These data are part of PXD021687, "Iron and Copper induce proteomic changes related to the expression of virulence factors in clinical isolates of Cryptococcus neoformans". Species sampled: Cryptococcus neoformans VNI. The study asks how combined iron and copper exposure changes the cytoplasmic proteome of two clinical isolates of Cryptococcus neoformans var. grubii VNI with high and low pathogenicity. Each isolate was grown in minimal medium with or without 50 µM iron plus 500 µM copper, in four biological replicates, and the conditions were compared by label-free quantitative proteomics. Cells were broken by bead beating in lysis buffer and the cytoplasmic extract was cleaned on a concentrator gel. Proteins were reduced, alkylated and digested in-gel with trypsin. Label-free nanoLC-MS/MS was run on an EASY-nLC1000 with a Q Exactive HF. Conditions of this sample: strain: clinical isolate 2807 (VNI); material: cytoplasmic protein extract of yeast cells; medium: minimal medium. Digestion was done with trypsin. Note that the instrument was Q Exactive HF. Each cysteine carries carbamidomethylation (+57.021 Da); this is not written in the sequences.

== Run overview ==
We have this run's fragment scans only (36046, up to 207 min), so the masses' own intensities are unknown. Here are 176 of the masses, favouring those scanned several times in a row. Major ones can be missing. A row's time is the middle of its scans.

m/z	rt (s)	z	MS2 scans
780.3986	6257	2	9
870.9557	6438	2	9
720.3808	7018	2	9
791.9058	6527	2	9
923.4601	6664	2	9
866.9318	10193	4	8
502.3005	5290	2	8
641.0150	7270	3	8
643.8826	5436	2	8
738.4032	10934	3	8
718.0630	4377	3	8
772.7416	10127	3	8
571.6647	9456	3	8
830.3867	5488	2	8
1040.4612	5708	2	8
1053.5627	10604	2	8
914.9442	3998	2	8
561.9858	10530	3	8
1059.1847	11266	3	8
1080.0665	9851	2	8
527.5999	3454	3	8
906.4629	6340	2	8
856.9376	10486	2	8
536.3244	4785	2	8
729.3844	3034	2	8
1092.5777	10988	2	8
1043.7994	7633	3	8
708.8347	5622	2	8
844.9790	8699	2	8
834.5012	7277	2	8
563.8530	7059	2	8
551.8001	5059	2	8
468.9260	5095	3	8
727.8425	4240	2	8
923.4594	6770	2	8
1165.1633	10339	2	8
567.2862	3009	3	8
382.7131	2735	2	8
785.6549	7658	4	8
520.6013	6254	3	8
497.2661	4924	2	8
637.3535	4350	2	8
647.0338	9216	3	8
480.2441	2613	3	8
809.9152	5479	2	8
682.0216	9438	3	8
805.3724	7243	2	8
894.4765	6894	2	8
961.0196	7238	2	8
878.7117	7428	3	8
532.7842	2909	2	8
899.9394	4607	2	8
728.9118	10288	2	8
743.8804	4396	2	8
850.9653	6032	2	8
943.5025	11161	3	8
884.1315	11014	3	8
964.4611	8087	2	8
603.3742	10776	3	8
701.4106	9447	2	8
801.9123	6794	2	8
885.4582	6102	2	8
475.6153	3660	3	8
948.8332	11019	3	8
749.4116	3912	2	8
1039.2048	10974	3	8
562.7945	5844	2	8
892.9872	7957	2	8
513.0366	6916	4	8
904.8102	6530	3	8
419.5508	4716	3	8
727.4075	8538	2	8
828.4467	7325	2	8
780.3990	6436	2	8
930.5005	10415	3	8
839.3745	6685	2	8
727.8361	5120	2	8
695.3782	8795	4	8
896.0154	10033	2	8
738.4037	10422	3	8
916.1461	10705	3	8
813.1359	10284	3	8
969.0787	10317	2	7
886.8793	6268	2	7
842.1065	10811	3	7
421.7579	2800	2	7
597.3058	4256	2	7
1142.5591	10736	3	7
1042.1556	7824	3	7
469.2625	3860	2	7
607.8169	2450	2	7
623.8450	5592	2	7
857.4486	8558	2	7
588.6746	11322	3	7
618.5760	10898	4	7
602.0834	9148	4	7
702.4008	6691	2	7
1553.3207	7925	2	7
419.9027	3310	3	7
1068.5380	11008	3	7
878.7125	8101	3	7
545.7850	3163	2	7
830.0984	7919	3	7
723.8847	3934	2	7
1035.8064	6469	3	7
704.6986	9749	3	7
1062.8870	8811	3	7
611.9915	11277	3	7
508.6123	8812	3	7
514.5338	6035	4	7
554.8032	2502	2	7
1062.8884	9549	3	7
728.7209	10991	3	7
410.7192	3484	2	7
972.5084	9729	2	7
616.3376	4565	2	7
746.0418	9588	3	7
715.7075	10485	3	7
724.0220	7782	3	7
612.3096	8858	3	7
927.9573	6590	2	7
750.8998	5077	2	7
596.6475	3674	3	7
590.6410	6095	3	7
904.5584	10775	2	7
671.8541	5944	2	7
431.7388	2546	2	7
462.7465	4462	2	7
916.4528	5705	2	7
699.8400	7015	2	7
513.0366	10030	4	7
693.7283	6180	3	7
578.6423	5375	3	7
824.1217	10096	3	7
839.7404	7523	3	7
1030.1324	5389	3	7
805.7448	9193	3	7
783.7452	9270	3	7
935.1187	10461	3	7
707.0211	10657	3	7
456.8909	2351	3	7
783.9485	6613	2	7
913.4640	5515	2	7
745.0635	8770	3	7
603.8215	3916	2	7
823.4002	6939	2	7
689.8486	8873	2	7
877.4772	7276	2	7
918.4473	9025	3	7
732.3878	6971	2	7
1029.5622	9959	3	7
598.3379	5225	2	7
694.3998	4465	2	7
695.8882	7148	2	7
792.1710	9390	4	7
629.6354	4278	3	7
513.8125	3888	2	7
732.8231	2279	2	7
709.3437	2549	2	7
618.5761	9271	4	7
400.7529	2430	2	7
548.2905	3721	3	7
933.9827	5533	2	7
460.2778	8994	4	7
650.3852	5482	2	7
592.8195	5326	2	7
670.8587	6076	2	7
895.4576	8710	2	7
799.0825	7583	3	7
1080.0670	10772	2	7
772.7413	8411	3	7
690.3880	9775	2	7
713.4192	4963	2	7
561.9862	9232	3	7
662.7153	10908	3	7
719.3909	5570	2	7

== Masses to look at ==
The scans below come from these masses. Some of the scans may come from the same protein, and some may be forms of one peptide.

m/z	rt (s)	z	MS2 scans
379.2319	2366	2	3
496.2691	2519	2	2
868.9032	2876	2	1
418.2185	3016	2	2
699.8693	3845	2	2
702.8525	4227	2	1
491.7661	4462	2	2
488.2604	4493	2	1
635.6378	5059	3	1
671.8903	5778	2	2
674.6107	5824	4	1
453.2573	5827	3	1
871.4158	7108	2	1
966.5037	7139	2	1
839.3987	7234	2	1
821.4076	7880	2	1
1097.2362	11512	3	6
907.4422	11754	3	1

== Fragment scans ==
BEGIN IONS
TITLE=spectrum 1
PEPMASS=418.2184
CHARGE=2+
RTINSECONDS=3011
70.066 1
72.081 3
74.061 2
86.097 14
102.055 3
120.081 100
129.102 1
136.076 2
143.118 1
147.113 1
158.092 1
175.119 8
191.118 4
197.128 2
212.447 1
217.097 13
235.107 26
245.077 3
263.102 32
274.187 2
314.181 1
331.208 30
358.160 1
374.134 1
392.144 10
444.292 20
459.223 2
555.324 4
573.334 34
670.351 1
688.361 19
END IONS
Proposed peptide: FDELGVR
Posterior probability: 99%
Alternatives: none
From: Lactoylglutathione lyase (CNAG_04219, J9VU85)
Fragment matches: immonium F = 120.08, y5 = 573.33, b2 = 263.10, y3 = 331.21, a2 = 235.11, y4 = 444.29, y6 = 688.36, immonium L/I = 86.10, b3 = 392.14, y1 = 175.12, y5-18 = 555.32, int(DE) = 245.08, immonium V = 72.08, immonium E = 102.06, y2 = 274.19, y6-18 = 670.35, b3-18 = 374.13, int(DEL) = 358.16, y3-17 = 314.18, y1-17 = 158.09

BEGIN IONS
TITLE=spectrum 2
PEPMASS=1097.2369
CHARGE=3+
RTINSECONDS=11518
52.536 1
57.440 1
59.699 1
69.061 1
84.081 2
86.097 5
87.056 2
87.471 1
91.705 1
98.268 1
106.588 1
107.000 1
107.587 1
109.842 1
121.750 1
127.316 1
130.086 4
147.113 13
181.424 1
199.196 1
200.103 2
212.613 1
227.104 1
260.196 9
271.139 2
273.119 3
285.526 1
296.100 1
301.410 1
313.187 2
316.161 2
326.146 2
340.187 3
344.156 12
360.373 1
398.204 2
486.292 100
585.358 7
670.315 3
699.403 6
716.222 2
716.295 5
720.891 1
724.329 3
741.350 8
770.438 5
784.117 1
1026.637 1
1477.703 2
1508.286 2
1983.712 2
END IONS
Proposed peptide: not identified

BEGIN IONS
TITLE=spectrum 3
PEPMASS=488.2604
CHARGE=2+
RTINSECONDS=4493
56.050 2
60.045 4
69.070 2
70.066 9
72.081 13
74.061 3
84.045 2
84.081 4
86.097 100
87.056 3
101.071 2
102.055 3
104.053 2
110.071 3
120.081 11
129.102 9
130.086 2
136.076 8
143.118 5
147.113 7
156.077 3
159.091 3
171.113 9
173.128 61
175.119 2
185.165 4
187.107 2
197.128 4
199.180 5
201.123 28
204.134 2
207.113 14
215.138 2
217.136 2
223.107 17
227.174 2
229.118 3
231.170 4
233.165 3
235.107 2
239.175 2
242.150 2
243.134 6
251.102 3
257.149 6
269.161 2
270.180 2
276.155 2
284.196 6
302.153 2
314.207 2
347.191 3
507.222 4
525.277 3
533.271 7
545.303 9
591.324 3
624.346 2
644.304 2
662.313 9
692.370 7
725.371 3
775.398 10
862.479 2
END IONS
Proposed peptide: SLIEWAEK
Posterior probability: 99%
Alternatives: none
From: protein-ribulosamine 3-kinase (CNAG_02542, J9VPD5)
Fragment matches: immonium L/I = 86.10, a2 = 173.13, b2 = 201.12, y6 = 775.40, y1-18 = 129.10, y5 = 662.31, y4 = 533.27, y1 = 147.11, int(IE) = 243.13, int(LI-28) = 199.18, immonium K-17 = 84.08, a1 = 60.05, y3 = 347.19, immonium E = 102.06, immonium W = 159.09, y2 = 276.16, b3 = 314.21, y1-17 = 130.09, immonium E-18 = 84.05, int(IE-28) = 215.14, int(LI) = 227.17, y5-18 = 644.30

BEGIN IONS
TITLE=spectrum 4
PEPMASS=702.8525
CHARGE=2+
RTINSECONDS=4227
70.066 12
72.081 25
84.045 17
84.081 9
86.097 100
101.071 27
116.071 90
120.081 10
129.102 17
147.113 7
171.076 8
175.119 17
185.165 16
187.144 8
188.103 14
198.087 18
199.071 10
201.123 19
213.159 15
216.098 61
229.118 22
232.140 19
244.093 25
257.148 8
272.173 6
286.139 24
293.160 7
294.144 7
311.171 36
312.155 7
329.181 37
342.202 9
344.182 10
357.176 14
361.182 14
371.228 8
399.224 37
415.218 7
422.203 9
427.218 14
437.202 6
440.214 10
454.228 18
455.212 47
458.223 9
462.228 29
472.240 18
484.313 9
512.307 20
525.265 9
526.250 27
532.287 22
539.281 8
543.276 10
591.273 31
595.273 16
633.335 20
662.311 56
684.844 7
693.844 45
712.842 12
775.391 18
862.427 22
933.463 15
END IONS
Proposed peptide: not identified

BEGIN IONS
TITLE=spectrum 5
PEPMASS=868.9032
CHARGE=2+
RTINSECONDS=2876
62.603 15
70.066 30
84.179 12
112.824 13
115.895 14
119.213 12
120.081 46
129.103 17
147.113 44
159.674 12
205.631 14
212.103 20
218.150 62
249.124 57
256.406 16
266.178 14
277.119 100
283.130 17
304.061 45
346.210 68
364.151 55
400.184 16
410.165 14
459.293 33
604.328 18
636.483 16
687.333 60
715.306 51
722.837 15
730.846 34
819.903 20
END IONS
Proposed peptide: FESPNTQSEEEIQAK
Posterior probability: 90%
Alternatives: none
From: V-type proton ATPase catalytic subunit A (CNAG_02326, J9VM05)
Fragment matches: b2 = 277.12, y3 = 346.21, y2 = 218.15, y12^2 = 687.33, a2 = 249.12, b3 = 364.15, immonium F = 120.08, y1 = 147.11, y13^2 = 730.85, y4 = 459.29, immonium P = 70.07, int(PN) = 212.10, y1-18 = 129.10, int(SPNT) = 400.18

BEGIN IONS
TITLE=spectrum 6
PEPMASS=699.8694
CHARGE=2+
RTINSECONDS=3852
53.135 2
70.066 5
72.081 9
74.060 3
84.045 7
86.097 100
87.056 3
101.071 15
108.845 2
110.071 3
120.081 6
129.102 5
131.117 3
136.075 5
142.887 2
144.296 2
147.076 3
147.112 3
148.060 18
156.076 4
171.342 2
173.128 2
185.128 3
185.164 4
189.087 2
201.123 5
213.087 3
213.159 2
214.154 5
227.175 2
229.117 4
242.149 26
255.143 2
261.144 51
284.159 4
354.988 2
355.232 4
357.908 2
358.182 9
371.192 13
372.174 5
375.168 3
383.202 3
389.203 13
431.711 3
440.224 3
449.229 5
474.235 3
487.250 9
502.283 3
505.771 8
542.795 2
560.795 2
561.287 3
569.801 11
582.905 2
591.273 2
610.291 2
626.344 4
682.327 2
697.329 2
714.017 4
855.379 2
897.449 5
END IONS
Proposed peptide: unassigned

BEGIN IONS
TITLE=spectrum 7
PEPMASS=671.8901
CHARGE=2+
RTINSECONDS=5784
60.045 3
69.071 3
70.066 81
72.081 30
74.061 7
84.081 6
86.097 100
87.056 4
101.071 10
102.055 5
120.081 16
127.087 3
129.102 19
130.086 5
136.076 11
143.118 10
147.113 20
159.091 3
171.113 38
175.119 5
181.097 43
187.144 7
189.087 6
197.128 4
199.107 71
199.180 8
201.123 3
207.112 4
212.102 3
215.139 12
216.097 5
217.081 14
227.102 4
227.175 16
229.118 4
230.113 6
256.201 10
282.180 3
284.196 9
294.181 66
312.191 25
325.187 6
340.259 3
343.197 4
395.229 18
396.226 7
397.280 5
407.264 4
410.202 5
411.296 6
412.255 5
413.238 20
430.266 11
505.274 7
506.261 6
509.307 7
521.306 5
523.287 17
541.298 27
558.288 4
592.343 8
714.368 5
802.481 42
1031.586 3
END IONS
Proposed peptide: PTITQPIANIFK
Posterior probability: 99%
Alternatives: none
From: protein-ribulosamine 3-kinase (CNAG_02542, J9VPD5)
Fragment matches: immonium L/I = 86.10, immonium P = 70.07, b2 = 199.11, y2 = 294.18, b2-18 = 181.10, y7 = 802.48, a2 = 171.11, b5 = 541.30, b3 = 312.19, b4 = 413.24, y1 = 147.11, y1-18 = 129.10, b4-18 = 395.23, b5-18 = 523.29, immonium F = 120.08, int(TI) = 215.14, immonium Q = 101.07, a3 = 284.20, y5 = 592.34, int(TI-28) = 187.14, int(PIAN) = 396.23, int(PIANI) = 509.31, immonium T = 74.06, int(TQ) = 230.11, int(ITQ-18) = 325.19, immonium K-17 = 84.08, int(IANI) = 412.26, y1-17 = 130.09, y4 = 521.31, y3 = 407.26, int(ITQ) = 343.20, int(TI-18) = 197.13, immonium N = 87.06, y9 = 1031.59, int(PIA) = 282.18, int(TQ-18) = 212.10

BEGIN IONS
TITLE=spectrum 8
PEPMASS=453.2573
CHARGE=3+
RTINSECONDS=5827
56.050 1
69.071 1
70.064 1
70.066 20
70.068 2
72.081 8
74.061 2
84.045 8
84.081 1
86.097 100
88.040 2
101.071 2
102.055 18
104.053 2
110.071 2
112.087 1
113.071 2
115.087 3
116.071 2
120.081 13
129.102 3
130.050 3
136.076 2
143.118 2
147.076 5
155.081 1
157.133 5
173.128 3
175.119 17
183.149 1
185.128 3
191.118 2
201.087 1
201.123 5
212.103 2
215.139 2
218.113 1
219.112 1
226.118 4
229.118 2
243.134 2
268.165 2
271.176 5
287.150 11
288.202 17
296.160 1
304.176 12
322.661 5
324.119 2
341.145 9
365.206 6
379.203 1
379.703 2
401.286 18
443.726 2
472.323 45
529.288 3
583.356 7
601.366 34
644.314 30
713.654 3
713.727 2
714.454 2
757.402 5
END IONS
Proposed peptide: TEGIKDIEAILR
Posterior probability: 50%
Alternatives: TPTGMRLEAILR [15%]; another sequence or form [35%]
More than one sequence is compatible with the scan.
Fragment matches (best match): immonium L/I = 86.10, y4 = 472.32, y5 = 601.37, b6 = 644.31, immonium E = 102.06, y3 = 401.29, y1 = 175.12, y2 = 288.20, immonium E-18 = 84.05, y5-18 = 583.36, int(AI-28) = 157.13, int(DI-28) = 201.12, b6^2 = 322.66, y2-17 = 271.18, b7 = 757.40, int(AI) = 185.13, b5 = 529.29, int(IE) = 243.13, b8^2 = 443.73, int(IE-28) = 215.14, int(DI) = 229.12, y6 = 714.45, immonium D = 88.04, a1 = 74.06, b7^2 = 379.20, immonium K-17 = 84.08, immonium R-17 = 112.09, int(EA) = 201.09

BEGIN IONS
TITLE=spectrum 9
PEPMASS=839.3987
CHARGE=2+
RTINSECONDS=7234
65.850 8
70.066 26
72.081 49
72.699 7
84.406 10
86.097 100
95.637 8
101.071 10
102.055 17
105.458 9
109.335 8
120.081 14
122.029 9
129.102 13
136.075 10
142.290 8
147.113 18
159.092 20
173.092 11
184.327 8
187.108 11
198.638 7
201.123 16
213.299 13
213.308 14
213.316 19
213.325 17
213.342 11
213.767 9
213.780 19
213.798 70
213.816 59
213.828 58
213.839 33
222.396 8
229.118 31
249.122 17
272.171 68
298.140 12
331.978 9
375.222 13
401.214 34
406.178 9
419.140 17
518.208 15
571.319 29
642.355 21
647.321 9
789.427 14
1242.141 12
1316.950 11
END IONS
Proposed peptide: SSEDVEELFAGLEPR
Posterior probability: 99%
Alternatives: none
From: VWFA domain-containing protein (CNAG_02318, J9VSD4)
Fragment matches: immonium L/I = 86.10, y2 = 272.17, immonium V = 72.08, y3 = 401.21, y5 = 571.32, immonium P = 70.07, y6 = 642.36, b4 = 419.14, immonium E = 102.06, b5 = 518.21, y7 = 789.43, immonium F = 120.08

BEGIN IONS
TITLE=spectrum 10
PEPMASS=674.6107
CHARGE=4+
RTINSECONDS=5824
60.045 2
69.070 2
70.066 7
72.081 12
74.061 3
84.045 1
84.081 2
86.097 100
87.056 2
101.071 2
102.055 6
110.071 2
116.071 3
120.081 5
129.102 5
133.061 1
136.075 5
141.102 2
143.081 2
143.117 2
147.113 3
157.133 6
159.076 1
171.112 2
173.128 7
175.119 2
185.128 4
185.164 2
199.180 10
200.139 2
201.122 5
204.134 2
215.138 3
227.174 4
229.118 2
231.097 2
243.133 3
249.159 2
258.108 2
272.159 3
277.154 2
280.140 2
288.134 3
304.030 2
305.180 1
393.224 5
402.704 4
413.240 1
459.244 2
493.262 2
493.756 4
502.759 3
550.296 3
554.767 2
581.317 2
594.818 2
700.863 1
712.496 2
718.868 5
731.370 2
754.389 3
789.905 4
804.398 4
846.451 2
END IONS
Proposed peptide: AAHIPANELSIAASTSGFIITHSTTGK
Posterior probability: 90%
Alternatives: none
From: protein-ribulosamine 3-kinase (CNAG_02542, J9VPD5)
Fragment matches: immonium L/I = 86.10, int(II-28) = 199.18, immonium P = 70.07, int(LS-28) = 173.13, immonium E = 102.06, int(IA-28) = 157.13, b4 = 393.22, y1-18 = 129.10, immonium F = 120.08, int(LS) = 201.12, y14^2 = 718.87, b10-18^2 = 493.76, y16^2 = 789.91, b8^2 = 402.70, int(IA) = 185.13, b8 = 804.40, int(II) = 227.17, int(EL) = 243.13, b10^2 = 502.76, b11-18^2 = 550.30, int(IT) = 215.14, y15^2 = 754.39, y1 = 147.11, b6-18^2 = 272.16, y1^2 = 74.06, y2 = 204.13, immonium N = 87.06, immonium K-17 = 84.08, b3 = 280.14, immonium S = 60.05, y5 = 493.26, b2 = 143.08, y7 = 731.37, immonium H = 110.07, y11^2 = 581.32, b12^2 = 594.82, b9^2 = 459.24, y17^2 = 846.45, int(AS) = 159.08, y3 = 305.18, immonium E-18 = 84.05

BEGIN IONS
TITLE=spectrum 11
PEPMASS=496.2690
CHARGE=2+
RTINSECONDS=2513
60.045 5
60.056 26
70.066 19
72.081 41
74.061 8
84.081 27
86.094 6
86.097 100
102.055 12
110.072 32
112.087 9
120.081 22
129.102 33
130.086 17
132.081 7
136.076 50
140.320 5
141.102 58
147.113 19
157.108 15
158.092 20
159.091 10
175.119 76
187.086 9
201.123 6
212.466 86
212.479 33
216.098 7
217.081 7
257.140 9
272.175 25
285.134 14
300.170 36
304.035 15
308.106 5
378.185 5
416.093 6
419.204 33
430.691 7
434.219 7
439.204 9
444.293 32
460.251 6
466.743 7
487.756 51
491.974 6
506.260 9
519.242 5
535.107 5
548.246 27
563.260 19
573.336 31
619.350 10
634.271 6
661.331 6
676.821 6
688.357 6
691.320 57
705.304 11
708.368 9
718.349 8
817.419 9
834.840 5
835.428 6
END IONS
Compared with scan 1, the neutral mass is about 156.10 Da heavier. Shared peaks include scan 1's y1, y4, y5 and y6. Shifted by that mass: scan 1's b2 to 419.20 (b3 here), b3 to 548.25 (b4 here).
Proposed peptide: RFDELGVR
Posterior probability: 99%
Alternatives: none
From: Lactoylglutathione lyase (CNAG_04219, J9VU85)
Fragment matches: immonium L/I = 86.10, y1 = 175.12, prec-17^2 = 487.76, immonium V = 72.08, b3 = 419.20, y4 = 444.29, y5 = 573.34, b4 = 548.25, immonium F = 120.08, y1-17 = 158.09, y1-18 = 157.11, immonium E = 102.06, b7 = 817.42, immonium R-17 = 112.09, b6 = 718.35, y7 = 835.43, y6 = 688.36, b5 = 661.33
Further peaks fit a co-eluting peptide: KYVDIYADNEEK, 3+, precursor 496.24. Ions: y1 = 147.11, b4 = 506.26, y4 = 519.24, y5 = 634.27, y6 = 705.30

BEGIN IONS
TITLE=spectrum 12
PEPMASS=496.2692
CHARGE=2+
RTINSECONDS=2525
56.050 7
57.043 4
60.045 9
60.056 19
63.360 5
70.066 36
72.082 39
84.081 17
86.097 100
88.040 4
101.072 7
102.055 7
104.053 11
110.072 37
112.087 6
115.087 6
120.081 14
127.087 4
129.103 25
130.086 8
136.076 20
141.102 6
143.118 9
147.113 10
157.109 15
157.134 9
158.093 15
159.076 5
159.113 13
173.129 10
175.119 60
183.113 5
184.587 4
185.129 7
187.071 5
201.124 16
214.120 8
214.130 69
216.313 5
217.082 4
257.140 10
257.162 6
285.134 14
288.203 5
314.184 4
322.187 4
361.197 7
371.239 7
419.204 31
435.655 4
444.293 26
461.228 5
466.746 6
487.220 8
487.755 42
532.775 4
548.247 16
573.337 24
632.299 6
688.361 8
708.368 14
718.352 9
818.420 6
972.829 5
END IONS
The same precursor as scan 11 and at about the same time. Recurring here: that scan's b3, b4, b6, y1, y4, y5 and y6.
Proposed peptide: RFDELGVR
Posterior probability: 99%
Alternatives: none
From: Lactoylglutathione lyase (CNAG_04219, J9VU85)
Fragment matches: immonium L/I = 86.10, y1 = 175.12, prec-17^2 = 487.76, immonium V = 72.08, b3 = 419.20, y4 = 444.29, y5 = 573.34, b4 = 548.25, y1-17 = 158.09, y1-18 = 157.11, immonium F = 120.08, b6 = 718.35, y6 = 688.36, immonium E = 102.06, immonium R-17 = 112.09, y2-17 = 257.16, immonium D = 88.04, y3-17 = 314.18

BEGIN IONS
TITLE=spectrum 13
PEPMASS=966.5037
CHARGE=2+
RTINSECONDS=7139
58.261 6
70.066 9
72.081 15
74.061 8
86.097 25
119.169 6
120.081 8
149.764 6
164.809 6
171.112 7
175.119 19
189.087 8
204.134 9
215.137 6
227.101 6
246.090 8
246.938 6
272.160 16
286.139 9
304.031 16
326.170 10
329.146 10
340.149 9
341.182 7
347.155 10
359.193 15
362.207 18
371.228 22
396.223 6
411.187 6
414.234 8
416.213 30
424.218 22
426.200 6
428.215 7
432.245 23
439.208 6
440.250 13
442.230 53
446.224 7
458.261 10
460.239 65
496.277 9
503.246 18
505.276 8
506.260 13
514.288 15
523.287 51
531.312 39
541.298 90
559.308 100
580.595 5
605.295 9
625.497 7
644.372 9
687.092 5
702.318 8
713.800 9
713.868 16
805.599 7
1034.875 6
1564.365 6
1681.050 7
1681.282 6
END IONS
Proposed peptide: TSTGLVPEVLGFEVSPDGK
Posterior probability: 90%
Alternatives: none
From: protein-ribulosamine 3-kinase (CNAG_02542, J9VPD5)
Fragment matches: b6 = 559.31, b6-18 = 541.30, b5 = 460.24, b5-18 = 442.23, a6 = 531.31, y4 = 416.21, immonium L/I = 86.10, a5 = 432.25, int(TGLV) = 371.23, y5 = 503.25, int(TGL) = 272.16, immonium V = 72.08, int(STGL) = 359.19, b4 = 347.16, int(VPE) = 326.17, b4-18 = 329.15, int(PEVLG) = 496.28, immonium P = 70.07, y2 = 204.13, immonium F = 120.08, a1 = 74.06, b2 = 189.09, int(GL) = 171.11, int(PE) = 227.10

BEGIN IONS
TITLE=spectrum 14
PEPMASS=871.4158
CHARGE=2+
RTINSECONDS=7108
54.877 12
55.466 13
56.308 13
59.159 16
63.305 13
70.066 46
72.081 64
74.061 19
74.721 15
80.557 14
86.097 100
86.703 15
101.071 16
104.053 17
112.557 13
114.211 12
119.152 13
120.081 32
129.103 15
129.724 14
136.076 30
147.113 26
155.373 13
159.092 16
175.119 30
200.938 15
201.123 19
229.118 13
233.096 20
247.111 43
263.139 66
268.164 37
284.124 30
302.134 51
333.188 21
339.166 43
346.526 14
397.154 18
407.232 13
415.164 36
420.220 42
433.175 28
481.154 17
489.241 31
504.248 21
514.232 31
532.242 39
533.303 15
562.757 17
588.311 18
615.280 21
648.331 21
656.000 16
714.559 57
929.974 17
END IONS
Proposed peptide: EATMVTQWFDLSSAR
Posterior probability: 99%
Alternatives: none
From: protein-ribulosamine 3-kinase (CNAG_02542, J9VPD5)
Fragment matches: immonium L/I = 86.10, immonium V = 72.08, b3 = 302.13, y4 = 420.22, b5 = 532.24, b4-18 = 415.16, immonium F = 120.08, b5-18 = 514.23, y1 = 175.12, b3-18 = 284.12, b4 = 433.18, y6 = 648.33, y3 = 333.19, b6-18 = 615.28, a5 = 504.25, int(TM) = 233.10, immonium T = 74.06, int(VT) = 201.12, immonium M = 104.05, immonium Q = 101.07, immonium W = 159.09, y5 = 533.30, int(DL) = 229.12

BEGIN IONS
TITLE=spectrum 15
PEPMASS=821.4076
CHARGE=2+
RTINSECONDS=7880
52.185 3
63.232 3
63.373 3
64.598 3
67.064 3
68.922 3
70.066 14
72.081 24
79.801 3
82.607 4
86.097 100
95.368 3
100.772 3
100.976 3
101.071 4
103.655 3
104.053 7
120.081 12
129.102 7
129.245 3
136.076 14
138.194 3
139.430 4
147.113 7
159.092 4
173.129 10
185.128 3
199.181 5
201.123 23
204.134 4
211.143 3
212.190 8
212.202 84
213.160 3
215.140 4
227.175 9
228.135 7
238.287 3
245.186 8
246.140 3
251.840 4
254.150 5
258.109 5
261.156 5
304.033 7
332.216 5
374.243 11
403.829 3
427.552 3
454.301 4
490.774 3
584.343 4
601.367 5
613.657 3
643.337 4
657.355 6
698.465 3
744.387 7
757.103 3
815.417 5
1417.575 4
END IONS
Proposed peptide: not identified

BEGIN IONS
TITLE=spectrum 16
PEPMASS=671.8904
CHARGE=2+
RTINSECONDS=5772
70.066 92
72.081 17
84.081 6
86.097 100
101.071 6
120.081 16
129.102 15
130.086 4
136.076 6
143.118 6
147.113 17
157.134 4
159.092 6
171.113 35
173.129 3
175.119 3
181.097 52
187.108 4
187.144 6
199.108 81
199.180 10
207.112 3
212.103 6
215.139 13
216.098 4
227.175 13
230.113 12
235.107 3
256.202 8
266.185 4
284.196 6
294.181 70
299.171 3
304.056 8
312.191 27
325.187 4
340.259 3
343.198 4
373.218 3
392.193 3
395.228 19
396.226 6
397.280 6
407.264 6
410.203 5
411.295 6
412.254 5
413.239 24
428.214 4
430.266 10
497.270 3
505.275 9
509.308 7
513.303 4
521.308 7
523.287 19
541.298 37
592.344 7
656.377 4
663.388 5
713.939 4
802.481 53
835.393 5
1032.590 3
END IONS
Same precursor as scan 7 and at about the same time. Shared peaks include scan 7's b4, b5, y1, y2, y3, y4, y5 and y7.
Proposed peptide: PTITQPIANIFK
Posterior probability: 99%
Alternatives: none
From: protein-ribulosamine 3-kinase (CNAG_02542, J9VPD5)
Fragment matches: immonium L/I = 86.10, immonium P = 70.07, b2 = 199.11, y2 = 294.18, y7 = 802.48, b2-18 = 181.10, b5 = 541.30, a2 = 171.11, b3 = 312.19, b4 = 413.24, b4-18 = 395.23, b5-18 = 523.29, y1 = 147.11, immonium F = 120.08, y1-18 = 129.10, int(TI) = 215.14, int(TQ) = 230.11, y5 = 592.34, int(PIANI) = 509.31, y4 = 521.31, immonium Q = 101.07, a3 = 284.20, int(TI-28) = 187.14, int(TQ-18) = 212.10, int(PIAN) = 396.23, y3 = 407.26, immonium K-17 = 84.08, int(IANI) = 412.25, y1-17 = 130.09, a5 = 513.30, int(ITQ-18) = 325.19, int(PIANIF) = 656.38, int(ITQ) = 343.20, int(IAN) = 299.17
Further peaks fit a co-eluting peptide: LLIAVGEEFPTR, 2+, precursor 672.88. Ions: y1 = 175.12, b2 = 227.18, b3 = 340.26, y3 = 373.22, b4 = 411.30, y7 = 835.39

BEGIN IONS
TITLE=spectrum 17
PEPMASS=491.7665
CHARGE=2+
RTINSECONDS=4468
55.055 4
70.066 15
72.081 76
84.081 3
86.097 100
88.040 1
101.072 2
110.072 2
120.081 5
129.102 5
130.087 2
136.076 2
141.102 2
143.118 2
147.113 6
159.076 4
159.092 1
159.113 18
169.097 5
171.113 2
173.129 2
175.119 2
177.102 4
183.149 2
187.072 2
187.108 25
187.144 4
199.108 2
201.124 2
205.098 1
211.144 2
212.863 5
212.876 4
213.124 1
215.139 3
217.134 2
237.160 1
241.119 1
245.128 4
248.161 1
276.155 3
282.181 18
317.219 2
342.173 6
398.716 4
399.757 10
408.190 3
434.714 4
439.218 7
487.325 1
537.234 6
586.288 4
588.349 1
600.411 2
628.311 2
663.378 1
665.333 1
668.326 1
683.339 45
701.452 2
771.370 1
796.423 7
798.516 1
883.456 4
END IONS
Proposed peptide: VSLPFYEK
Posterior probability: 99%
Alternatives: none
From: Lactoylglutathione lyase (CNAG_04219, J9VU85)
Fragment matches: immonium L/I = 86.10, immonium V = 72.08, y5 = 683.34, b2 = 187.11, a2 = 159.11, b3-18 = 282.18, immonium P = 70.07, y3 = 439.22, y6 = 796.42, y5^2 = 342.17, y1 = 147.11, int(PFYE) = 537.23, y1-18 = 129.10, b2-18 = 169.10, immonium F = 120.08, y4 = 586.29, y7 = 883.46, int(PF) = 245.13, y6^2 = 398.72, int(PFY) = 408.19, y2 = 276.16, immonium K-17 = 84.08, int(LP) = 211.14, immonium Y = 136.08, int(LP-28) = 183.15, int(SL-28) = 173.13, int(PF-28) = 217.13, y1-17 = 130.09, int(SL) = 201.12, y5-18 = 665.33

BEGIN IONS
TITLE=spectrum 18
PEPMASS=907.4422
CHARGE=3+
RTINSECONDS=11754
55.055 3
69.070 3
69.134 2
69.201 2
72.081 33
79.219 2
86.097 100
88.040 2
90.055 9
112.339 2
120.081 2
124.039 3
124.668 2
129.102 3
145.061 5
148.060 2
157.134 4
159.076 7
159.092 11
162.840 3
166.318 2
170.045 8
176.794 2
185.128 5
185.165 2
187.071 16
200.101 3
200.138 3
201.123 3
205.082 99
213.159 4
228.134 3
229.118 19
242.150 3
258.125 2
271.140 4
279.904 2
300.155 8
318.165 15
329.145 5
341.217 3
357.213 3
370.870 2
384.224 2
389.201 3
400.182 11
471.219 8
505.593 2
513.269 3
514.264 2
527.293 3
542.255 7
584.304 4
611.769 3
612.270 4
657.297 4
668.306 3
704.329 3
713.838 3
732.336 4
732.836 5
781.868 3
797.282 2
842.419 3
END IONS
Proposed peptide: unassigned

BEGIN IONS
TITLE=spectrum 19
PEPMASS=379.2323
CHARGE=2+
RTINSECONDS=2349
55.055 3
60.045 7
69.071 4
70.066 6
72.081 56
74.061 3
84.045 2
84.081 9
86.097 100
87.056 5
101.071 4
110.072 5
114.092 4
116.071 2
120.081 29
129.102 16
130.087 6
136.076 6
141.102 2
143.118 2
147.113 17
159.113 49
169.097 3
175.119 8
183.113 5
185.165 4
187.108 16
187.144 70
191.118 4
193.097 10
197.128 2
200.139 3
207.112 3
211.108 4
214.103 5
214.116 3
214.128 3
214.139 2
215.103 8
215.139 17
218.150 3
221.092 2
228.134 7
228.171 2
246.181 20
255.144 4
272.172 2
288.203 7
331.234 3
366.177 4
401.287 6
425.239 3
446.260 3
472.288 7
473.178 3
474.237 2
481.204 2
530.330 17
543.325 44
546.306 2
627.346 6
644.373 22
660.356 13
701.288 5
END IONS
Proposed peptide: LNPSK(me)GK
Posterior probability: 50%
Alternatives: another sequence or form [50%]
From: Uncharacterized protein (CNAG_01694, J9VUJ2), if the peptide is right
Fragment matches: immonium L/I = 86.10, y6 = 644.37, y5 = 530.33, y1 = 147.11, y1-18 = 129.10, y2-17 = 187.11, immonium K-17 = 84.08, immonium S = 60.05, b2 = 228.13, y6-17 = 627.35, y1-17 = 130.09, immonium P = 70.07, immonium N = 87.06, b2-17 = 211.11, a2 = 200.14

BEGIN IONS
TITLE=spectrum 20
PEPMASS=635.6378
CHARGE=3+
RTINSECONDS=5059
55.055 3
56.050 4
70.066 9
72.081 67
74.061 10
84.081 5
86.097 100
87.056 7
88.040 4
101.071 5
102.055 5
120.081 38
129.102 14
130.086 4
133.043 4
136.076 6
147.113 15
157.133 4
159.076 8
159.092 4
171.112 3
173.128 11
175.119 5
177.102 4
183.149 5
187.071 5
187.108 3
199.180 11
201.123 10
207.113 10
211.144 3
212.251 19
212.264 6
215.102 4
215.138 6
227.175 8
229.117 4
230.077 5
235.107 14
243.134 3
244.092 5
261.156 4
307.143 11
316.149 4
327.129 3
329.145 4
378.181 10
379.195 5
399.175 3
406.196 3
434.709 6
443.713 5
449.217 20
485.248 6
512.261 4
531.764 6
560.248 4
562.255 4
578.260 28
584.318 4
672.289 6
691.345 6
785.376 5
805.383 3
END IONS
Proposed peptide: GFGHICITVDNLEAACK
Posterior probability: 99%
Alternatives: none
From: Lactoylglutathione lyase (CNAG_04219, J9VU85)
Fragment matches: immonium L/I = 86.10, immonium V = 72.08, immonium F = 120.08, y5 = 578.26, y4 = 449.22, y1 = 147.11, y1-18 = 129.10, int(TV-28) = 173.13, y2 = 307.14, y1^2 = 74.06, int(TV) = 201.12, y3 = 378.18, immonium N = 87.06, y6 = 691.35, int(IT) = 215.14, b6 = 672.29, b8-18^2 = 434.71, int(DN) = 230.08, b8^2 = 443.71, b7 = 785.38, immonium E = 102.06, immonium K-17 = 84.08, a2 = 177.10, int(TVD) = 316.15, int(VD) = 215.10, y1-17 = 130.09, immonium D = 88.04, y5-18 = 560.25, b5 = 512.26, int(VDN) = 329.15, immonium C(cam) = 133.04, y7 = 805.38, b4 = 399.18, int(LE) = 243.13, int(VD-28) = 187.11

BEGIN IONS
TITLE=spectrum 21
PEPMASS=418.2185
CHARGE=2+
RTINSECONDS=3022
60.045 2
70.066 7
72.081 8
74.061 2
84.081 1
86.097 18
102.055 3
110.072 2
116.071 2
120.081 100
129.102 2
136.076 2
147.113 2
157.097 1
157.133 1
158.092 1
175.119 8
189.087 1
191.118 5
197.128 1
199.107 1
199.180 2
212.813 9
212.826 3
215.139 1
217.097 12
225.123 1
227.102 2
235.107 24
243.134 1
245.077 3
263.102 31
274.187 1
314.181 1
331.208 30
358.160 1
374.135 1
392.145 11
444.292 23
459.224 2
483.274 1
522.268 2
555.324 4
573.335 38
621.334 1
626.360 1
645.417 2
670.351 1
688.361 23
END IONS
The same precursor as scan 1 and at about the same time. Shared peaks include scan 1's b2, b3, y1, y2, y3, y4, y5 and y6.
Proposed peptide: FDELGVR
Posterior probability: 99%
Alternatives: none
From: Lactoylglutathione lyase (CNAG_04219, J9VU85)
Fragment matches: immonium F = 120.08, y5 = 573.34, b2 = 263.10, y3 = 331.21, a2 = 235.11, y4 = 444.29, y6 = 688.36, immonium L/I = 86.10, b3 = 392.15, y1 = 175.12, immonium V = 72.08, y5-18 = 555.32, int(DE) = 245.08, immonium E = 102.06, int(GV-28) = 129.10, b3-18 = 374.14, int(EL-28) = 215.14, y3-17 = 314.18, y6-18 = 670.35, int(GV) = 157.10, y2 = 274.19, int(DEL) = 358.16, y1-17 = 158.09, int(EL-18) = 225.12, int(EL) = 243.13

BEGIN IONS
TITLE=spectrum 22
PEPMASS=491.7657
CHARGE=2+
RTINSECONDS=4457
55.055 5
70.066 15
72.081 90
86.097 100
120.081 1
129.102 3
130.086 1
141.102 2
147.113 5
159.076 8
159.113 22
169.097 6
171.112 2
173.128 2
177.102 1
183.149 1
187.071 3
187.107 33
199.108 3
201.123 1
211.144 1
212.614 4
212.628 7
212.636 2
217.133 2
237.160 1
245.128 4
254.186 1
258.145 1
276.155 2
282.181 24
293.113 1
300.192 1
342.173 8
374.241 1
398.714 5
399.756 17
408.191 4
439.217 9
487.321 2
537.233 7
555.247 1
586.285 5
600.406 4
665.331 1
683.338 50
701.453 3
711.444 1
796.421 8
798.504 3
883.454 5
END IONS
The same precursor as scan 17 and at about the same time. Shared peaks include that scan's y2, y3, y4, y5, y5^2, y6, y6^2 and y7.
Proposed peptide: VSLPFYEK
Posterior probability: 99%
Alternatives: none
From: Lactoylglutathione lyase (CNAG_04219, J9VU85)
Fragment matches: immonium L/I = 86.10, immonium V = 72.08, y5 = 683.34, b2 = 187.11, b3-18 = 282.18, a2 = 159.11, immonium P = 70.07, y3 = 439.22, y5^2 = 342.17, y6 = 796.42, int(PFYE) = 537.23, b2-18 = 169.10, y1 = 147.11, y4 = 586.29, y6^2 = 398.71, y7 = 883.45, int(PFY) = 408.19, int(PF) = 245.13, y1-18 = 129.10, int(SL-28) = 173.13, y2 = 276.16, int(PF-28) = 217.13, b3 = 300.19, immonium F = 120.08, int(SL) = 201.12, y1-17 = 130.09, y2-18 = 258.15, int(LP) = 211.14, int(LP-28) = 183.15, y5-18 = 665.33, int(YE) = 293.11

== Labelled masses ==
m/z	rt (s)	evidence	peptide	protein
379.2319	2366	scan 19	LNPSK(me)GK (only a guess)	Uncharacterized protein (J9VUJ2), if the peptide is right
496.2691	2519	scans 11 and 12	RFDELGVR	Lactoylglutathione lyase (J9VU85)
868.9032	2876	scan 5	FESPNTQSEEEIQAK	V-type proton ATPase catalytic subunit A (J9VM05)
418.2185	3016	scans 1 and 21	FDELGVR	Lactoylglutathione lyase (J9VU85)
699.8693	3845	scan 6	unknown	-
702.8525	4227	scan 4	unknown	-
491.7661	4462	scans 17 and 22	VSLPFYEK	Lactoylglutathione lyase (J9VU85)
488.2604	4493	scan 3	SLIEWAEK	protein-ribulosamine 3-kinase (J9VPD5)
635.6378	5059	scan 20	GFGHICITVDNLEAACK	Lactoylglutathione lyase (J9VU85)
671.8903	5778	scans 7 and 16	PTITQPIANIFK	protein-ribulosamine 3-kinase (J9VPD5)
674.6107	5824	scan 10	AAHIPANELSIAASTSGFIITHSTTGK	protein-ribulosamine 3-kinase (J9VPD5)
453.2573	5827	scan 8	TEGIKDIEAILR (uncertain)	-
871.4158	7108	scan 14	EATMVTQWFDLSSAR	protein-ribulosamine 3-kinase (J9VPD5)
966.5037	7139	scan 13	TSTGLVPEVLGFEVSPDGK	protein-ribulosamine 3-kinase (J9VPD5)
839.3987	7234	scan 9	SSEDVEELFAGLEPR	VWFA domain-containing protein (J9VSD4)
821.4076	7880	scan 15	unknown	-
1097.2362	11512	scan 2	unknown	-
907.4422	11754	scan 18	unknown	-

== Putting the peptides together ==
- Scans 1, 11, 12, 17, 20, 21 and 22: 4 peptides of Lactoylglutathione lyase (CNAG_04219, J9VU85). These scans cover residues 49-56 and 130-154 of its 190 residues.
- Scans 3, 7, 10, 13, 14 and 16: 5 peptides of protein-ribulosamine 3-kinase (CNAG_02542, J9VPD5). These scans cover residues 2-40, 66-99 and 294-301 of its 303 residues.